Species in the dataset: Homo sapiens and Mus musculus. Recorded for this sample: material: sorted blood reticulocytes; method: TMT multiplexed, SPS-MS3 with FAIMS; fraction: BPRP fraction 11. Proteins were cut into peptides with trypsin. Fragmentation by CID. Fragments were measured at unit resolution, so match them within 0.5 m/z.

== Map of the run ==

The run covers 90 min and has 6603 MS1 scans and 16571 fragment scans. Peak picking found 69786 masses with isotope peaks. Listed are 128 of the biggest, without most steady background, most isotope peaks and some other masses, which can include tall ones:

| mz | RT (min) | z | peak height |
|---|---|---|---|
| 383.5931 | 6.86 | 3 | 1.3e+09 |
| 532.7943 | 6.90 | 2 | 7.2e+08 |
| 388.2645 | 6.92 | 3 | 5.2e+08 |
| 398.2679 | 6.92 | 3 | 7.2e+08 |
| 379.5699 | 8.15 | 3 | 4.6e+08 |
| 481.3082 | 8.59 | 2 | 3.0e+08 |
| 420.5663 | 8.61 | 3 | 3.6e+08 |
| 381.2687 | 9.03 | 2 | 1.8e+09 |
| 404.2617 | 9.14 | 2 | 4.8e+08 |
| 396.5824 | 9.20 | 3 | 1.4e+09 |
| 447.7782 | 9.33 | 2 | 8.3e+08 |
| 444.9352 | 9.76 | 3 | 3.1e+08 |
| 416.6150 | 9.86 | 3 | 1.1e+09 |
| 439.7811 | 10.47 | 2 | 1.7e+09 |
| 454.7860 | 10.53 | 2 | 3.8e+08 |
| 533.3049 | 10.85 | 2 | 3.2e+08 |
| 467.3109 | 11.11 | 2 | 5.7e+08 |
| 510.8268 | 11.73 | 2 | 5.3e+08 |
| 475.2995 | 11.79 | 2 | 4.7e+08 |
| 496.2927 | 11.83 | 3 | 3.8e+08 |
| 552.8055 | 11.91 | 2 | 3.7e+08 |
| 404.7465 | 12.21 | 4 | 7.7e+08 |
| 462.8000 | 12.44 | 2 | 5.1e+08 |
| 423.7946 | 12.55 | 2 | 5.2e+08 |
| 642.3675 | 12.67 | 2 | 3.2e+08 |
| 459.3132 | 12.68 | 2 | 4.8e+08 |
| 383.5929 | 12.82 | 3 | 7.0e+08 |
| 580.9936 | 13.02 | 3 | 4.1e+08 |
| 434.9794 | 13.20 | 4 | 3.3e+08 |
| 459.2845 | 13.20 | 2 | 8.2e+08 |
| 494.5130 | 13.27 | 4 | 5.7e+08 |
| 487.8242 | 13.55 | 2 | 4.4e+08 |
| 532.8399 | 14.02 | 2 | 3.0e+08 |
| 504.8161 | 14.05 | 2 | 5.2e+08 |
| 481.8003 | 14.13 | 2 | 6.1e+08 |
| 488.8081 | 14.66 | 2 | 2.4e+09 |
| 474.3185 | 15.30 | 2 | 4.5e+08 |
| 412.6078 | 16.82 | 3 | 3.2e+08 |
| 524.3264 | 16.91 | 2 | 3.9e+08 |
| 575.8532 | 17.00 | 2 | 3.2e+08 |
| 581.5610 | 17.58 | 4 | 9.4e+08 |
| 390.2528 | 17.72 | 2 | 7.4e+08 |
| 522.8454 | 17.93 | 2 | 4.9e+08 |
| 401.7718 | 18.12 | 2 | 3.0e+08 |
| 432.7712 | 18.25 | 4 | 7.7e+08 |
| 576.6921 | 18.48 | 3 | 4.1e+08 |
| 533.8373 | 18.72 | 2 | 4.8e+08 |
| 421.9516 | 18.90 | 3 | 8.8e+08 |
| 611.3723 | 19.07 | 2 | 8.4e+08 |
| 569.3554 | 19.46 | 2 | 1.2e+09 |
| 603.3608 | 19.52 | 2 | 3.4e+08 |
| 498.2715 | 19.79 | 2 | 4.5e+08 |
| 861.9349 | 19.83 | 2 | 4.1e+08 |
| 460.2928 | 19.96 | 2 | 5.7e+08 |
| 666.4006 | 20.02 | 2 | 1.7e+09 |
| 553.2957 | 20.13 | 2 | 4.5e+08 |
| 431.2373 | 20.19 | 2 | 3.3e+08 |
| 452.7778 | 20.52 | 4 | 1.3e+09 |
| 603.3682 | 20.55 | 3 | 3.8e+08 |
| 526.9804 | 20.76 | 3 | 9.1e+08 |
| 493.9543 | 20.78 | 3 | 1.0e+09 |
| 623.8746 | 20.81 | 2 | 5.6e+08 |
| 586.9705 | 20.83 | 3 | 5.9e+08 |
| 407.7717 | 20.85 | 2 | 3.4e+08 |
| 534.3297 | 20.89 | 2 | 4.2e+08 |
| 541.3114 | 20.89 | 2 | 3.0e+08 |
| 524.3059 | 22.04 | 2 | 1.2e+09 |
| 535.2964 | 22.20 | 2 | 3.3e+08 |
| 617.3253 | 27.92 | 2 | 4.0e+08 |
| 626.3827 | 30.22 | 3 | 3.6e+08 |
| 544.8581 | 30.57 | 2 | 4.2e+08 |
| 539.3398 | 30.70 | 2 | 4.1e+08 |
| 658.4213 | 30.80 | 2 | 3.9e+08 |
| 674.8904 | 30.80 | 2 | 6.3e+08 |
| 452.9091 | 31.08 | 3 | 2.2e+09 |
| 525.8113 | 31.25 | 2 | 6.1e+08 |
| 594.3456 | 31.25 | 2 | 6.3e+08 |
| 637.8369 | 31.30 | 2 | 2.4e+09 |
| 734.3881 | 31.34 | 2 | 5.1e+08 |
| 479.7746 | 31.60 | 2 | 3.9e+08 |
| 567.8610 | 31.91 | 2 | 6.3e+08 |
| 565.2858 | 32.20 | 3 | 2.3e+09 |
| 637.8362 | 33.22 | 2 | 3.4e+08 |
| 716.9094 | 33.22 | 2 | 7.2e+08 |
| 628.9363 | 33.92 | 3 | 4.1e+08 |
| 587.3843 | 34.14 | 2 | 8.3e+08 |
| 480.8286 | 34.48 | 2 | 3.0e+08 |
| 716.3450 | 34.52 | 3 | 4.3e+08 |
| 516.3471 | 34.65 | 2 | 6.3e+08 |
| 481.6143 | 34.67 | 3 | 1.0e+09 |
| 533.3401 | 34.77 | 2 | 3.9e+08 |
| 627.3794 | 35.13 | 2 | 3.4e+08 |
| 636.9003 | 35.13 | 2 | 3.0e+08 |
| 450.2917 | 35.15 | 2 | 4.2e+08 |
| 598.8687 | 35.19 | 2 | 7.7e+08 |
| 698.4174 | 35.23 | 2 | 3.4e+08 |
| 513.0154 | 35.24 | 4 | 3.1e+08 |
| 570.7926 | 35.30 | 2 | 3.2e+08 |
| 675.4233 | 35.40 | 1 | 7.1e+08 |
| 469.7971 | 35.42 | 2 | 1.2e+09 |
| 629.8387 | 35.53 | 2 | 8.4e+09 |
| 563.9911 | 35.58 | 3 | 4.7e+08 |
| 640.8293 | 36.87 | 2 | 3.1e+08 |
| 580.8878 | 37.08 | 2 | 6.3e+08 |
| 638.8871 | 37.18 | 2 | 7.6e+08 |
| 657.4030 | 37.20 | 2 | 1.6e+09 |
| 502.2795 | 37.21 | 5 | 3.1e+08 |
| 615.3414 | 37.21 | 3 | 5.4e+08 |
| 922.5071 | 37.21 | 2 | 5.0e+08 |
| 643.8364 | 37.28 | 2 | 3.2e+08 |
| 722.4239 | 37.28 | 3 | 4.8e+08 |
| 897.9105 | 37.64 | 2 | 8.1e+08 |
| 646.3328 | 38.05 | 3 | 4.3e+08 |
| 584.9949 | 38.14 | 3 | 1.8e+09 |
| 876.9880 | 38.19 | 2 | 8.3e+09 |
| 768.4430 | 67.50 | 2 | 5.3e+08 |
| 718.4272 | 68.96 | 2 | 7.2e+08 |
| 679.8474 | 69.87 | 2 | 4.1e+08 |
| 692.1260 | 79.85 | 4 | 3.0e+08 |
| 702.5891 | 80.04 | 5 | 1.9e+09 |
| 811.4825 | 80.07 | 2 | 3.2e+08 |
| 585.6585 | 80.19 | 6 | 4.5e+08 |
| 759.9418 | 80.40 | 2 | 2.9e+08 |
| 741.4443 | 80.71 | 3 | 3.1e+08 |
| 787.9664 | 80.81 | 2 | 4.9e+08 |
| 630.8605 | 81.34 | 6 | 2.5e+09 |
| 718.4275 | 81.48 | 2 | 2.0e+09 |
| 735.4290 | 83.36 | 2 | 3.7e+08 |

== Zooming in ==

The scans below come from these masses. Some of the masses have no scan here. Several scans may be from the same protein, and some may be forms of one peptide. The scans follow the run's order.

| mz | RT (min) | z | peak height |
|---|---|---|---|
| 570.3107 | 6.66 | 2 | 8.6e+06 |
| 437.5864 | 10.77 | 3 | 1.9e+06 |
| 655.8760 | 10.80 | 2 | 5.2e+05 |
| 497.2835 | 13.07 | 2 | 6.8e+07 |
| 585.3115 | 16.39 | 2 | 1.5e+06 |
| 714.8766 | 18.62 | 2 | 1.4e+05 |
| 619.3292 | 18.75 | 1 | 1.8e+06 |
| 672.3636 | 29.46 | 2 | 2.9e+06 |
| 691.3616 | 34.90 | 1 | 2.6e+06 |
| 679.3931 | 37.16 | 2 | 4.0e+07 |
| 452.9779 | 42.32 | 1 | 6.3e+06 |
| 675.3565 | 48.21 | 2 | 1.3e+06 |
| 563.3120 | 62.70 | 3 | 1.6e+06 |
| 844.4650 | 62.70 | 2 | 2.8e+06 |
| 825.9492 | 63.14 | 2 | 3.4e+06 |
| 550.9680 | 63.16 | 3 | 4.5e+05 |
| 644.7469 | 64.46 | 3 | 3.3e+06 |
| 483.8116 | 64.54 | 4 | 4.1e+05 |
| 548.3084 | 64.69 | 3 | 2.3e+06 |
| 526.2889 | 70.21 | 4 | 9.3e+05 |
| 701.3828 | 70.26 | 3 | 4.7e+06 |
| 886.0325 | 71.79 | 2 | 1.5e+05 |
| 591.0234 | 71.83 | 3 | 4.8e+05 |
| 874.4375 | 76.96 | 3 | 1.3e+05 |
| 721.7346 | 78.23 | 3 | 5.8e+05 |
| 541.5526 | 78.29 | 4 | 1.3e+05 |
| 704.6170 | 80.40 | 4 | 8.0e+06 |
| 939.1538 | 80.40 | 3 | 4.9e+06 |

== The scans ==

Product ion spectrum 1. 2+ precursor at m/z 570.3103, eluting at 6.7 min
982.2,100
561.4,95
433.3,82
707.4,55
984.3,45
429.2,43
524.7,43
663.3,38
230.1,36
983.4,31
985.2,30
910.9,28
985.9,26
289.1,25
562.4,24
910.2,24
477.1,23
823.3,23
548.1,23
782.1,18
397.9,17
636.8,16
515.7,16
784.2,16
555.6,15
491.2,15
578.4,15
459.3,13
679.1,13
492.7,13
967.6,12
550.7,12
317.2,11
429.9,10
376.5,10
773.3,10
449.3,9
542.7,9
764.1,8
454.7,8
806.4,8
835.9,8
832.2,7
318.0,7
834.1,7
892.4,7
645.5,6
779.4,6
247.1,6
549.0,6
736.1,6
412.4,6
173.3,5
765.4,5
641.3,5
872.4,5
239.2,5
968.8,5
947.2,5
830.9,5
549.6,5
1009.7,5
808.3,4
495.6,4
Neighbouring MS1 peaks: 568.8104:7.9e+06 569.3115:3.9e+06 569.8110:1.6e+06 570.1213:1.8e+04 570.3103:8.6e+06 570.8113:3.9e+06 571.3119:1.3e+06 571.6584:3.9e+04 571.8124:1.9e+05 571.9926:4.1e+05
What each peak is:
- a1, 289.1
- b1, 317.2
- y1, 376.5
- y6^2, 412.4
- y2, 433.3
- precursor-H2O^2, 561.4
- b4, 578.4
- b5, 707.4
- y6-NH3, 806.4
- y6, 823.3
Proposed peptides:
#1 (tmt)-SGM(ox)GEGK(tmt)	0.90
From: Gasdermin-D (Gsdmd, Q9D8T2)

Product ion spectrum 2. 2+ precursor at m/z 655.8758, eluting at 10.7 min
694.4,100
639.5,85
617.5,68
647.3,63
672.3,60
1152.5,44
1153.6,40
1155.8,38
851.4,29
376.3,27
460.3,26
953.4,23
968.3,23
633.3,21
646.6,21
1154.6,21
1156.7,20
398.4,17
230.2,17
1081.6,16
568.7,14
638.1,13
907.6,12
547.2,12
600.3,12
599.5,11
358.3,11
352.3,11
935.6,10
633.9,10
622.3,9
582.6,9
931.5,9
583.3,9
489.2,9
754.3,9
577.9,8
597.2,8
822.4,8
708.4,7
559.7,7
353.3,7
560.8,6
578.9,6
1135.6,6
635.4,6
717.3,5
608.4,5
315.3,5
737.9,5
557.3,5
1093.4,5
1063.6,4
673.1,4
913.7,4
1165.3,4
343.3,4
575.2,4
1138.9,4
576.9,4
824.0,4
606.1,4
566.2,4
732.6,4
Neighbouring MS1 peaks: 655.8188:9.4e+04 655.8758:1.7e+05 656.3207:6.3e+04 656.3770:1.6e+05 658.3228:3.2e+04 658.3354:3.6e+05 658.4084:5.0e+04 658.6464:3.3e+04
What each peak is:
- b1, 358.3
- y1, 376.3
- y2, 489.2
- b3, 557.3
- y3-H2O, 599.5
- y3, 617.5
- precursor-H2O^2, 647.3
- b4, 694.4
- y4, 754.3
- b5, 822.4
- b6, 935.6
- y6, 953.4
Proposed peptides:
#1 (tmt)-QAQDQIK(tmt) + a sodium ion in place of a proton (+21.982 Da) (site open)	0.90
From: Ezrin (Ezr, P26040)

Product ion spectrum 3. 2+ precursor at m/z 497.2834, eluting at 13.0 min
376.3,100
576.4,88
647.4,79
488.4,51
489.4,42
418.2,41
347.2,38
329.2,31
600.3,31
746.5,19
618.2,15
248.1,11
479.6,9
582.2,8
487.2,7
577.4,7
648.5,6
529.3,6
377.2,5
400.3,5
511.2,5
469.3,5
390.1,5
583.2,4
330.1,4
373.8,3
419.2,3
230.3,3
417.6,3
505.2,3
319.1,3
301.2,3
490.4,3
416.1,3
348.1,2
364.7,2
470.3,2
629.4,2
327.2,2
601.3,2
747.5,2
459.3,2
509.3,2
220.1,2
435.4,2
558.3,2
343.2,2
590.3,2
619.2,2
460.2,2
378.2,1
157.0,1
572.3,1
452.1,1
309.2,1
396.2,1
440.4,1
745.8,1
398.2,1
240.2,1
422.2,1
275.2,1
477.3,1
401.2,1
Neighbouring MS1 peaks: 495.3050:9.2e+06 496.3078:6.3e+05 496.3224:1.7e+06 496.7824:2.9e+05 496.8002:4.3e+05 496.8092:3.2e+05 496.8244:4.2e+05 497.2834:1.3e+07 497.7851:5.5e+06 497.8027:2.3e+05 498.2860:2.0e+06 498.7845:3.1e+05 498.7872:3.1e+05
What each peak is:
- b2, 248.1
- a3, 319.1
- b3-H2O, 329.2
- b3, 347.2
- y5^2, 373.8
- y1, 376.3
- y1 M+1, 377.2
- b4, 418.2
- b4 M+1, 419.2
- b5-H2O, 487.2
- precursor-H2O^2, 488.4
- b5, 505.2
- y3, 576.4
- y3 M+1, 577.4
- b6-H2O, 600.3
- b6-H2O M+1, 601.3
- b6, 618.2
- b6 M+1, 619.2
- y4-H2O, 629.4
- y4, 647.4
- y4 M+1, 648.5
- y5, 746.5
- y5 M+1, 747.5
Proposed peptides:
#1 C(cam)SVASIK(tmt)	0.99
From: Eukaryotic translation initiation factor 2 subunit 2 (Eif2s2, Q99L45)

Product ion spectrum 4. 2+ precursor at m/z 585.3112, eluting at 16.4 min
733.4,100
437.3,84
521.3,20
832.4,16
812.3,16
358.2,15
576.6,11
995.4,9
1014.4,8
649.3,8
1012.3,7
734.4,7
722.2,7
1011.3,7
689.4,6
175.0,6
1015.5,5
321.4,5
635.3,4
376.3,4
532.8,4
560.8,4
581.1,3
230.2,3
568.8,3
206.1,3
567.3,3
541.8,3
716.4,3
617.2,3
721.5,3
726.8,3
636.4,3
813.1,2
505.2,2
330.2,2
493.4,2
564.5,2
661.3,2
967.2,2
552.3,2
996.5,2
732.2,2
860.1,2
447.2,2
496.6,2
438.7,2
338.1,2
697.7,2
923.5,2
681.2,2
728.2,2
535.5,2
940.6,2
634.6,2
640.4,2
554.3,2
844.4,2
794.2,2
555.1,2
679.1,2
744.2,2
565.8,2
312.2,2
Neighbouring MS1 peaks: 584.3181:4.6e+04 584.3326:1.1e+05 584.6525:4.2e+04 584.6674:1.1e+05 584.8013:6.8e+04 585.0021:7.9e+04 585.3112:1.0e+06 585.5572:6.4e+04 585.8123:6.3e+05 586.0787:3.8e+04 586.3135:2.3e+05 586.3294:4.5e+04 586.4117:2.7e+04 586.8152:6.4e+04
What each peak is:
- y1, 175.0
- a1, 330.2
- b1, 358.2
- y3, 437.3
- a2, 493.4
- b2, 521.3
- y4, 552.3
- y5, 649.3
- b4, 733.4
- b4 M+1, 734.4
- y6, 812.3
- b5, 832.4
- b6, 995.4
- b6 M+1, 996.5
Proposed peptides:
#1 (tmt)-QYPDVYR	0.99
From: Prolyl endopeptidase (Prep, Q9QUR6)

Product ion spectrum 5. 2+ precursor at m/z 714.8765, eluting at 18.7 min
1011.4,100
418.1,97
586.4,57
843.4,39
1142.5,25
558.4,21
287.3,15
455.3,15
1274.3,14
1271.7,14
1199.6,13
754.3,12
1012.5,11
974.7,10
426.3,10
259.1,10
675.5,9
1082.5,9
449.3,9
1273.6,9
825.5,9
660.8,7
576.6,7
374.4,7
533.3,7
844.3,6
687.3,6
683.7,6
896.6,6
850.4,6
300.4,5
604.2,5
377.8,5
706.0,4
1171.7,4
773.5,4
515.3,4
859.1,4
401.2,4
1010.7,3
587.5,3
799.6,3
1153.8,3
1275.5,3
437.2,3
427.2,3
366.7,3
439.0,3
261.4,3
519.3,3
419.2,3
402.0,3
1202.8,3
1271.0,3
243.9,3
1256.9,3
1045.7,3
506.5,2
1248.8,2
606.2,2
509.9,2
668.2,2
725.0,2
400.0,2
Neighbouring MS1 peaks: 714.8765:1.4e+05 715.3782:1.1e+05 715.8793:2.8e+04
What each peak is:
- a1 or y2-NH3, 259.1
- b1, 287.3
- y4-NH3, 401.2
- y4, 418.1
- y4 M+1, 419.2
- b3-H2O, 437.2
- b3, 455.3
- y5-H2O, 515.3
- y5, 533.3
- a4, 558.4
- b4, 586.4
- b4 M+1, 587.5
- y6, 604.2
- y7, 675.5
- precursor-H2O^2, 706.0
- b6, 754.3
- b7, 825.5
- y9, 843.4
- y9 M+1, 844.3
- b8, 896.6
- y10, 974.7
- b9, 1011.4
- b9 M+1, 1012.5
- b10, 1082.5
- y12, 1142.5
Proposed peptides:
#1 (tmt)-GPAMPAAADAATR	0.99
From: Zinc finger protein 511 (Znf511, Q6P0X2)

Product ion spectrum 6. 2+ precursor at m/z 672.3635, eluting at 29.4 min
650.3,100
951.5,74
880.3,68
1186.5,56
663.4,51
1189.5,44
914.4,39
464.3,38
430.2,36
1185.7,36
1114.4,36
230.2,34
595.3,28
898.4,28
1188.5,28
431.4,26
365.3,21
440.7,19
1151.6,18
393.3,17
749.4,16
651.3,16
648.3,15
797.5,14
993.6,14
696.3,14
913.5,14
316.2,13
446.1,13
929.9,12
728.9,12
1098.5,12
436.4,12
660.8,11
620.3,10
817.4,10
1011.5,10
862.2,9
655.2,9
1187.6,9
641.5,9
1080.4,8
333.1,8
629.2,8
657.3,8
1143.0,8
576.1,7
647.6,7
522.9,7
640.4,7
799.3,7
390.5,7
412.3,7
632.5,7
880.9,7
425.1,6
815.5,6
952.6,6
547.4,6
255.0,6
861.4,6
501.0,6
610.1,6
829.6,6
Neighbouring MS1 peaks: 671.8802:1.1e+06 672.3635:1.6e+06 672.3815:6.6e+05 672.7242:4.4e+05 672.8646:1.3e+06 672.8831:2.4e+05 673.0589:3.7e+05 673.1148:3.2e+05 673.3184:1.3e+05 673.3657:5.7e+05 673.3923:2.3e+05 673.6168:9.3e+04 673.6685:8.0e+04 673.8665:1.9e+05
What each peak is:
- y3, 333.1
- a1, 365.3
- b1, 393.3
- a2, 436.4
- y8^2, 440.7
- y4 or b2-H2O, 446.1
- b2, 464.3
- y5, 547.4
- b3, 595.3
- y6, 648.3
- precursor-H2O^2, 663.4
- b4, 696.3
- y7, 749.4
- b5, 797.5
- y8, 880.3
- b6, 898.4
- y9, 951.5
- y9 M+1, 952.6
- b7-H2O, 993.6
- b7, 1011.5
- b8, 1098.5
- b9-H2O, 1151.6
Proposed peptides:
#1 (tmt)-YAMTTTLSAR	0.99
From: MYG1 exonuclease (Myg1, Q9JK81)

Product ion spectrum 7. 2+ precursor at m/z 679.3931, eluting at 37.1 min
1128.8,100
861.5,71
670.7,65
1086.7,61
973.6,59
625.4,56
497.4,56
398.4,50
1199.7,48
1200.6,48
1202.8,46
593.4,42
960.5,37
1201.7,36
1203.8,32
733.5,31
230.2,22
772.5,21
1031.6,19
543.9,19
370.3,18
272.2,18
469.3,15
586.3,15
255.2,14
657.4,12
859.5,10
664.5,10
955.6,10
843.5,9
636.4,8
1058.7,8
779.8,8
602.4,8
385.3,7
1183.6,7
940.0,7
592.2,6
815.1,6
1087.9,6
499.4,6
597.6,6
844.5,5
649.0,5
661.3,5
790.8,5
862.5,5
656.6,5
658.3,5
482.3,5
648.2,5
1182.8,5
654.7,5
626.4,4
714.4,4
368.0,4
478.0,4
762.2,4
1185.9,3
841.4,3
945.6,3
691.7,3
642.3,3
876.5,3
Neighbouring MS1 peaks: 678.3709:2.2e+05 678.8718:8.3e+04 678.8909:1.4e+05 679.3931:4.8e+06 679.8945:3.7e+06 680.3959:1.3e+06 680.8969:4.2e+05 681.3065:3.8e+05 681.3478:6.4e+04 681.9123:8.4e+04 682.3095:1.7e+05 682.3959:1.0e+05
What each peak is:
- y2-NH3, 255.2
- y2, 272.2
- a2, 370.3
- y3, 385.3
- b2, 398.4
- a3, 469.3
- y4-NH3, 482.3
- b3, 497.4
- y4, 499.4
- y5, 586.3
- a4, 597.6
- b4, 625.4
- b4 M+1, 626.4
- precursor-H2O^2, 670.7
- y6, 733.5
- b5, 772.5
- y7-H2O, 843.5
- b6, 859.5
- y7, 861.5
- y7 M+1, 862.5
- a7, 945.6
- b7-H2O, 955.6
- y8, 960.5
- b7, 973.6
- y9, 1031.6
- a8, 1058.7
- b8, 1086.7
- b8 M+1, 1087.9
- b9, 1183.6
Proposed peptides:
#1 (tmt)-PAVQFSNLPR	0.99
From: Protein DDI1 homolog 2 (Ddi2, A2ADY9)

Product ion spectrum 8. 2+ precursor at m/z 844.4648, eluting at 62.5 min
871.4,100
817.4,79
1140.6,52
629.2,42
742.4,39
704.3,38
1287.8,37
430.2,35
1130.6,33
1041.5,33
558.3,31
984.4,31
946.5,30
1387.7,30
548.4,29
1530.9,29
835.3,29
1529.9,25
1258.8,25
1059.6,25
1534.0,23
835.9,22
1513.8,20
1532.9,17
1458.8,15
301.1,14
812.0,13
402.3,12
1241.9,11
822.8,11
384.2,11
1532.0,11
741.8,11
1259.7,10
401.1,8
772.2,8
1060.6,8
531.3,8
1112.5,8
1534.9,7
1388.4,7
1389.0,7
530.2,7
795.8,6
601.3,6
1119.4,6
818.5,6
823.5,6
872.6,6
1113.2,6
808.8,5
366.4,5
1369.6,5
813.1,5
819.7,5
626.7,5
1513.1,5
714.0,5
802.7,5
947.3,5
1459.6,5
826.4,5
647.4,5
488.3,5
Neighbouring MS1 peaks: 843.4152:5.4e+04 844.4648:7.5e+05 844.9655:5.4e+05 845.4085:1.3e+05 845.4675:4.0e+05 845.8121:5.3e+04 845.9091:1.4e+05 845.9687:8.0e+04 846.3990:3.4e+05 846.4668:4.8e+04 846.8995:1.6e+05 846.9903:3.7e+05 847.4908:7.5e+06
What each peak is:
- b1, 301.1
- y3-NH3, 384.2
- y3, 401.1
- a2, 402.3
- b2, 430.2
- y4-NH3, 531.3
- y4, 548.4
- b3, 558.3
- a4, 601.3
- b4, 629.2
- y5, 647.4
- y6, 704.3
- b5, 742.4
- y7, 817.4
- y7 M+1, 818.5
- precursor-H2O^2, 835.3
- b6, 871.4
- b6 M+1, 872.6
- y8, 946.5
- y8 M+1, 947.3
- b8, 1041.5
- y9, 1059.6
- y9 M+1, 1060.6
- y10, 1130.6
- b9, 1140.6
- y11, 1258.8
- y11 M+1, 1259.7
- b10, 1287.8
- y12, 1387.7
- b12, 1513.8
Proposed peptides:
#1 (tmt)-AEQAIEIGVFPER	0.99
From: Phosphatidylinositol 4-kinase type 2-beta (Pi4k2b, Q8CBQ5)

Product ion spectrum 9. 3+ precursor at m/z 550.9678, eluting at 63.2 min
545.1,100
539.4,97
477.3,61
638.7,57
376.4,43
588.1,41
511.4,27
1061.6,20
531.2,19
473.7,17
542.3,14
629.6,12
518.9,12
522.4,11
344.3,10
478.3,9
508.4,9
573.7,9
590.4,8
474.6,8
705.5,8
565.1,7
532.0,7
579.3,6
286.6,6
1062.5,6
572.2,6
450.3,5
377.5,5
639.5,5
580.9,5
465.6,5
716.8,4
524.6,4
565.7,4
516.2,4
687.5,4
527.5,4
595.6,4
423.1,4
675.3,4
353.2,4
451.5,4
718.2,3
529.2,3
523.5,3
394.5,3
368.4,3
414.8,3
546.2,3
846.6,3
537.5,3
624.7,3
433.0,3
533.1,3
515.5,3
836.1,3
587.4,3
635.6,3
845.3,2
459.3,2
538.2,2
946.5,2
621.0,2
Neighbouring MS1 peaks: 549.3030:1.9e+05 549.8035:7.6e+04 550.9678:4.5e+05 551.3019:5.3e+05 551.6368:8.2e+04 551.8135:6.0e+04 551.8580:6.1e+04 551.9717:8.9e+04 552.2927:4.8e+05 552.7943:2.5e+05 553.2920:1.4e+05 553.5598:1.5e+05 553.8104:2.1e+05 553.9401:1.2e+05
What each peak is:
- y4-H2O^2, 344.3
- y1, 376.4
- y1 M+1, 377.5
- b5^2, 473.7
- y2, 477.3
- y2 M+1, 478.3
- b6-H2O^2, 522.4
- b6^2, 531.2
- precursor-H2O^3, 545.1
- b7^2, 588.1
- y3, 590.4
- b8-H2O^2, 629.6
- b8^2, 638.7
- y4-H2O, 687.5
- y4, 705.5
- b5, 946.5
- b6, 1061.6
- b6 M+1, 1062.5
Proposed peptides:
#1 (tmt)-WWDQTDLTK(tmt)	0.99
From: Leucine-rich repeat-containing protein 40 (Lrrc40, Q9CRC8)

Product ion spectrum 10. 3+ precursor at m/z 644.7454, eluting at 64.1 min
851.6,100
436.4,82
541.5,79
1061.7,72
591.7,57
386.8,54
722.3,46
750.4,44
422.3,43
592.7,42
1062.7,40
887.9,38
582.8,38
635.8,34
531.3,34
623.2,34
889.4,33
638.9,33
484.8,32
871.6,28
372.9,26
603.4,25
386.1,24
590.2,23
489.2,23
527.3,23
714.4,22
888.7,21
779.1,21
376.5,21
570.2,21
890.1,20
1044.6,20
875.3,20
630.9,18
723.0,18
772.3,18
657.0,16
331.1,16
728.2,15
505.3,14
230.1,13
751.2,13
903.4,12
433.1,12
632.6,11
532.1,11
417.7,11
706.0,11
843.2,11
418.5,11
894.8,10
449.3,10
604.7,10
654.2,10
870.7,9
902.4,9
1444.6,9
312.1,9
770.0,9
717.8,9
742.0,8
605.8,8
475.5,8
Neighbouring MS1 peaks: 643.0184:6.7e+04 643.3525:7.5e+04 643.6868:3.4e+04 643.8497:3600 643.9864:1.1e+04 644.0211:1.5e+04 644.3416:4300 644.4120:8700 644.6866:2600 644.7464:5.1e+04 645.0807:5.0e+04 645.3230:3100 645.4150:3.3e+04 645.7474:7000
What each peak is:
- b3^2, 386.8
- b4^2, 436.4
- b5^2, 484.8
- y2, 489.2
- y7^2, 531.3
- b6^2, 541.5
- b7-H2O^2, 582.8
- b7^2, 591.7
- y3, 603.4
- precursor-H2O^3, 638.9
- b9^2, 722.3
- y4, 750.4
- y4 M+1, 751.2
- b10-H2O^2, 770.0
- b10^2, 779.1
- y5, 851.6
- b4, 871.6
- y7, 1061.7
- y7 M+1, 1062.7
Proposed peptides:
#1 (tmt)-K(tmt)GQVPLTFNIK(tmt)	0.99
From: Terminal uridylyltransferase 7 (Tut7, Q5BLK4)

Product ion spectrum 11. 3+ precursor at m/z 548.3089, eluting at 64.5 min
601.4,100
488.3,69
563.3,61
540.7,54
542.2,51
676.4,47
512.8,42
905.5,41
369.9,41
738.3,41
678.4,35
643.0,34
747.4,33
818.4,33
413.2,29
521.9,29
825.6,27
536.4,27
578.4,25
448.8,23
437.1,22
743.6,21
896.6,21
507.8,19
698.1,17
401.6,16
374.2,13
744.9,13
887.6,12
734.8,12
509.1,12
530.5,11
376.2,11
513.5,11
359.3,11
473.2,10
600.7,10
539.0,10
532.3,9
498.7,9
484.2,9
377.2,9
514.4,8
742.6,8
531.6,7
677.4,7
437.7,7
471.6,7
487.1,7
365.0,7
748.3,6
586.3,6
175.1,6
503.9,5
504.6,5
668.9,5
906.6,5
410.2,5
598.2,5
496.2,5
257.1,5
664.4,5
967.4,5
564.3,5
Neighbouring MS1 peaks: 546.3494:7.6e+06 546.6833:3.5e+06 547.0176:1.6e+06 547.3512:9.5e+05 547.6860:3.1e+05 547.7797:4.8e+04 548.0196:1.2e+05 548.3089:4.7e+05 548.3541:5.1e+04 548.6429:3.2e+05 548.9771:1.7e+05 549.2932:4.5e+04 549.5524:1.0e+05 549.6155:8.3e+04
What each peak is:
- y1, 175.1
- y3, 359.3
- y6^2, 369.9
- b5^2, 374.2
- y7^2, 413.2
- y8^2, 448.8
- y9^2, 484.2
- y4, 488.3
- b8-H2O^2, 512.8
- b8^2, 521.9
- y10^2, 540.7
- b3, 563.3
- b3 M+1, 564.3
- b9^2, 578.4
- y11^2, 598.2
- y5, 601.4
- b10^2, 643.0
- b4, 676.4
- b4 M+1, 677.4
- b11^2, 678.4
- b12^2, 734.8
- y6, 738.3
- b5, 747.4
- b5 M+1, 748.3
- b6, 818.4
- y7, 825.6
- y8, 896.6
- b7, 905.5
- b7 M+1, 906.6
- y9, 967.4
Proposed peptides:
#1 (tmt)-FADLAASHLEAIR	0.50
#2 (tmt)-FADLAASHLEALR	0.50
From: Tumor suppressor candidate gene 1 protein homolog (Tusc1, Q673H1)

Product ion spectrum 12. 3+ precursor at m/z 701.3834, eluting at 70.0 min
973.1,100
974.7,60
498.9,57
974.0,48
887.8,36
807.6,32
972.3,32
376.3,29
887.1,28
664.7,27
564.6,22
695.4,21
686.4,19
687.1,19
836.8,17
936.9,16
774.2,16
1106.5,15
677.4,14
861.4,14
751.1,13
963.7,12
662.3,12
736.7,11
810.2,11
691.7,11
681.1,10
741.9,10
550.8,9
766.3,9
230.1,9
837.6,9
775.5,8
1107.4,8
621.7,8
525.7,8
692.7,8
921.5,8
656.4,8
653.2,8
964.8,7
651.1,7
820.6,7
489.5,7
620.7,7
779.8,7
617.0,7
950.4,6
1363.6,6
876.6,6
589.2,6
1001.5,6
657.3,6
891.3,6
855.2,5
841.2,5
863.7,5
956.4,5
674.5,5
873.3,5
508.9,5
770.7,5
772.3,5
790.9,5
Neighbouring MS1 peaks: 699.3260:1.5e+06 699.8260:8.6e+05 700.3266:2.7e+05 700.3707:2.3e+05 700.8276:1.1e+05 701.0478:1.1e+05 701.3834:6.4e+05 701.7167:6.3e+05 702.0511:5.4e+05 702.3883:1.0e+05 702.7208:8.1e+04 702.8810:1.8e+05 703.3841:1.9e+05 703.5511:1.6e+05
What each peak is:
- y1, 376.3
- b9^2, 564.6
- b10^2, 621.7
- b11^2, 664.7
- y4, 677.4
- precursor-H2O^3, 695.4
- b13^2, 741.9
- y13^2, 779.8
- b14^2, 807.6
- y14^2, 836.8
- y6, 861.4
- y15^2, 887.8
- y7-H2O, 956.4
- y7, 974.7
Proposed peptides:
#1 (tmt)-VTNGAFTGEISPGMIK(tmt) with a sodium ion in place of a proton (+21.982 Da); the site is not settled	0.90
From: Triosephosphate isomerase (Tpi1, P17751)

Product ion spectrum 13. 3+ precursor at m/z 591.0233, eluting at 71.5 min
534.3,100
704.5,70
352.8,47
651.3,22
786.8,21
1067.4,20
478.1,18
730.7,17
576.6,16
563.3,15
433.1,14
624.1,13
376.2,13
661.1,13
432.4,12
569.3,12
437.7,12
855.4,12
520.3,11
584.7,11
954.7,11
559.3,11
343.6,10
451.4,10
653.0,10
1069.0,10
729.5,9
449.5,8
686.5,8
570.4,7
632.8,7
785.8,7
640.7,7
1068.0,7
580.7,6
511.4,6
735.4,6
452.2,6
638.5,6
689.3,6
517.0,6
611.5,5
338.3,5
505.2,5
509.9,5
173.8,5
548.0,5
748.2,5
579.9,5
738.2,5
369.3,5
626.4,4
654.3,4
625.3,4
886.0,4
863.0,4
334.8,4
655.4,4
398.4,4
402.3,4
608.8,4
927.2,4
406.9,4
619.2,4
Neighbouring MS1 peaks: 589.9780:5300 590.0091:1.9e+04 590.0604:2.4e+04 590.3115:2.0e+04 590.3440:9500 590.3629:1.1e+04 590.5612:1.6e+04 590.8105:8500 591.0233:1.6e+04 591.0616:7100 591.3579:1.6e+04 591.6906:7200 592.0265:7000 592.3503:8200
What each peak is:
- y5^2, 352.8
- y1, 376.2
- y2, 433.1
- y7^2, 437.7
- b6^2, 449.5
- b7^2, 478.1
- a3, 511.4
- y3, 520.3
- b8^2, 534.3
- b10^2, 626.4
- b4, 638.5
- b11-H2O^2, 661.1
- y5-H2O, 686.5
- y5, 704.5
- b7, 954.7
- b8, 1067.4
Proposed peptides:
#1 (tmt)-PLVVVC(cam)GLPSSGK(tmt)	0.99
From: Protein KTI12 homolog (Kti12, Q9D1R2)

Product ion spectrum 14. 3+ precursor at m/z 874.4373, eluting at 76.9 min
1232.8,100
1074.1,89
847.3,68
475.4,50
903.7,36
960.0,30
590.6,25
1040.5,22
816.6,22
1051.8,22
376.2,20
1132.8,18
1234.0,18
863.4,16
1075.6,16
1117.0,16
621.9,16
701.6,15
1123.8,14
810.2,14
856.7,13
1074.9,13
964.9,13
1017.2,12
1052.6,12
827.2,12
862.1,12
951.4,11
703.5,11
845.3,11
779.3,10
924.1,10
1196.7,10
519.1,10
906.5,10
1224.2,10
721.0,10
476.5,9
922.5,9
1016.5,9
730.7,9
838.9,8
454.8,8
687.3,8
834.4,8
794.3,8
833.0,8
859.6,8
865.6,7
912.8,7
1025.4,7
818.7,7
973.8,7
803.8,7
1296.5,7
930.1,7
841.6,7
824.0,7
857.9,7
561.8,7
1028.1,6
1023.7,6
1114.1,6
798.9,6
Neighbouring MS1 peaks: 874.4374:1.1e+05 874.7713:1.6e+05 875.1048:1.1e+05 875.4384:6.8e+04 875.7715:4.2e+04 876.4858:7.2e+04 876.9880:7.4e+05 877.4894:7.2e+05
What each peak is:
- y1, 376.2
- y2, 475.4
- y2 M+1, 476.5
- b2, 519.1
- y3, 590.6
- b9^2, 701.6
- y4, 703.5
- b4, 779.3
- y11^2, 794.3
- y5, 816.6
- b11^2, 847.3
- b12^2, 903.7
- b13^2, 960.0
- b14^2, 1016.5
- b15^2, 1074.1
- y16^2, 1117.0
- b16^2, 1123.8
Proposed peptides:
#1 (tmt)-C(cam)EMEQQSQEYQILLDVK(tmt), carrying a sodium ion in place of a proton (+21.982 Da) at an undetermined site	0.90
From: Keratin, type I cytoskeletal 16 (KRT16, P08779, Homo sapiens) (or a close relative), a common contaminant

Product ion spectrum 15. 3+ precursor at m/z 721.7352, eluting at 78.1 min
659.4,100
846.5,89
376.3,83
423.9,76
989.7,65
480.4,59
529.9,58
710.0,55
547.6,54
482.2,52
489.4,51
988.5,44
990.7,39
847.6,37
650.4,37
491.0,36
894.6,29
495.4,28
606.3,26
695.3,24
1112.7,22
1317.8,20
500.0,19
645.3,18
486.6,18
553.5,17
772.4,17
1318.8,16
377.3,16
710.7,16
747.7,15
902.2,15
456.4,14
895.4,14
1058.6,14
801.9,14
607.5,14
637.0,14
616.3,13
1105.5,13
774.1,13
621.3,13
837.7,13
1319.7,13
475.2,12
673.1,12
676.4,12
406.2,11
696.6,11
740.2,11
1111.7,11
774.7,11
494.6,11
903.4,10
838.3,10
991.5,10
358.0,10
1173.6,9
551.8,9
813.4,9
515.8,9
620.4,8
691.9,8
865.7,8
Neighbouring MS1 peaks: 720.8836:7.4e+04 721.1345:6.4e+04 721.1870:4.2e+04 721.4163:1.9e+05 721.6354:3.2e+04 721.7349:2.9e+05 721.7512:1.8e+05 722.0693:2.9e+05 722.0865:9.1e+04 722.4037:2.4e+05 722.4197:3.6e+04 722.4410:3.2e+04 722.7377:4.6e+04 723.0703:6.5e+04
What each peak is:
- y1, 376.3
- y1 M+1, 377.3
- a2, 406.2
- y5^2, 423.9
- y2, 489.4
- b8^2, 529.9
- y8^2, 553.5
- y3, 620.4
- b11-H2O^2, 650.4
- b11^2, 659.4
- y11^2, 695.3
- b13^2, 772.4
- y5, 846.5
- y5 M+1, 847.6
- y14^2, 865.7
- b15^2, 894.6
- b8, 1058.6
- y8, 1105.5
- b11, 1317.8
- b11 M+1, 1318.8
Proposed peptides:
#1 (tmt)-GFLQVQGVDGSPEMLK(tmt)	0.99
From: Methyltransferase like 27 (Mettl27, Q8BGM4)

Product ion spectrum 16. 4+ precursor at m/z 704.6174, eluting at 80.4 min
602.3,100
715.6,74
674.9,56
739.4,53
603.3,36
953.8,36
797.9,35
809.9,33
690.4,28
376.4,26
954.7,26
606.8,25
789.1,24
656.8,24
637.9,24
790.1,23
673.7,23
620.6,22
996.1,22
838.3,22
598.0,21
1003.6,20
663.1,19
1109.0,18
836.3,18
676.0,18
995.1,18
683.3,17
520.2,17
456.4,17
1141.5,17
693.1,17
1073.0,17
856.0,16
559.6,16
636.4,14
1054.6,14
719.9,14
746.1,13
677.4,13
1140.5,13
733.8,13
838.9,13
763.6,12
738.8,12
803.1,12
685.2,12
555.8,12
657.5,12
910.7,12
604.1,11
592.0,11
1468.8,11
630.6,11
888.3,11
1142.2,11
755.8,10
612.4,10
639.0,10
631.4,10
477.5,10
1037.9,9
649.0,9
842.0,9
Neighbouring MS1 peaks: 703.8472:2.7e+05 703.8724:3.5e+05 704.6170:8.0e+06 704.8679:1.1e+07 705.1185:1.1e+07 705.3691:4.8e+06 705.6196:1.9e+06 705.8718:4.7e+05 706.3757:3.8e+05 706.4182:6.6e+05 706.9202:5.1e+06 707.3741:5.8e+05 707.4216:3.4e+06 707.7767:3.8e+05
What each peak is:
- y1, 376.4
- y13^3, 559.6
- y3, 602.3
- y3 M+1, 603.3
- y15^3, 636.4
- y4, 673.7
- y10^2, 674.9
- y12^2, 789.1
- b4, 797.9
- b11^2, 803.1
- y13^2, 838.9
- b5, 910.7
- y15^2, 953.8
- b15^2, 1003.6
- b7, 1140.5
Proposed peptides:
#1 (tmt)-FSWFIDDVEVHTAQTHAPEK(tmt)	0.99

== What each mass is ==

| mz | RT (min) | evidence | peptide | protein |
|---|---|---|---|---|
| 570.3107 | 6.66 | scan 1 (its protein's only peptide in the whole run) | (tmt)-SGM(ox)GEGK(tmt) | Gsdmd (rests on one peptide) |
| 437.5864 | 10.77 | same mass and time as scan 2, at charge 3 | (tmt)-QAQDQIK(tmt), carrying a sodium ion in place of a proton (+21.982 Da) at an undetermined site | Ezr |
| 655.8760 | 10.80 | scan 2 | (tmt)-QAQDQIK(tmt) plus a sodium ion in place of a proton (+21.982 Da), site not determined | Ezr |
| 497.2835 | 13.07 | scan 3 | C(cam)SVASIK(tmt) | Eif2s2 |
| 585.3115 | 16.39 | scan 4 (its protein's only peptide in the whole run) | (tmt)-QYPDVYR | Prep (rests on one peptide) |
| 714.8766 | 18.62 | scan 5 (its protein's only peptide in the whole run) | (tmt)-GPAMPAAADAATR | Znf511 (rests on one peptide) |
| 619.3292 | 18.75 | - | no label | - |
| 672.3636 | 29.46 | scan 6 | (tmt)-YAMTTTLSAR | Myg1 |
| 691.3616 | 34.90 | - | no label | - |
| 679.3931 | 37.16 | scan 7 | (tmt)-PAVQFSNLPR | Ddi2 |
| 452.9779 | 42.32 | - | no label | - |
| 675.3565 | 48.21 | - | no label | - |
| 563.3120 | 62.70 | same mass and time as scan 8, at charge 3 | (tmt)-AEQAIEIGVFPER | Pi4k2b |
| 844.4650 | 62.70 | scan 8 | (tmt)-AEQAIEIGVFPER | Pi4k2b |
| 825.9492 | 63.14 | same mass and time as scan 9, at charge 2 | (tmt)-WWDQTDLTK(tmt) | Lrrc40 |
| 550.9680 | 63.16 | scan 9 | (tmt)-WWDQTDLTK(tmt) | Lrrc40 |
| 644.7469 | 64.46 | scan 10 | (tmt)-K(tmt)GQVPLTFNIK(tmt) | Tut7 |
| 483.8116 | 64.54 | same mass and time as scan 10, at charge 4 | (tmt)-K(tmt)GQVPLTFNIK(tmt) | Tut7 |
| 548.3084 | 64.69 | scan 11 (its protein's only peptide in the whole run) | (tmt)-FADLAASHLEAIR (I or L uncertain) | Tusc1 (rests on one peptide) |
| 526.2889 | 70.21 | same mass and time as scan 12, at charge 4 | (tmt)-VTNGAFTGEISPGMIK(tmt) with a sodium ion in place of a proton (+21.982 Da) (unlocalised) | Tpi1 |
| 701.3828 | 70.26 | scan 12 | (tmt)-VTNGAFTGEISPGMIK(tmt) with a sodium ion in place of a proton (+21.982 Da); the site is not settled | Tpi1 |
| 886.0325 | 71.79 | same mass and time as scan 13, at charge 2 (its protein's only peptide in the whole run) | (tmt)-PLVVVC(cam)GLPSSGK(tmt) | Kti12 (rests on one peptide) |
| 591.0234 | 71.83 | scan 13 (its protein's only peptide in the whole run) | (tmt)-PLVVVC(cam)GLPSSGK(tmt) | Kti12 (rests on one peptide) |
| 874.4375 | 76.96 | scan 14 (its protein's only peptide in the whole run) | (tmt)-C(cam)EMEQQSQEYQILLDVK(tmt) and a sodium ion in place of a proton (+21.982 Da), position not fixed by the fragments | KRT16 of Homo sapiens (or a close relative), a contaminant (rests on one peptide) |
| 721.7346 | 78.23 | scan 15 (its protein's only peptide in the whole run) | (tmt)-GFLQVQGVDGSPEMLK(tmt) | Mettl27 (rests on one peptide) |
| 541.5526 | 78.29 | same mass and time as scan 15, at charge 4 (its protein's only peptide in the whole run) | (tmt)-GFLQVQGVDGSPEMLK(tmt) | Mettl27 (rests on one peptide) |
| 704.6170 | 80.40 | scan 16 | (tmt)-FSWFIDDVEVHTAQTHAPEK(tmt) | - |
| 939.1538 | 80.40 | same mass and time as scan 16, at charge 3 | (tmt)-FSWFIDDVEVHTAQTHAPEK(tmt) | - |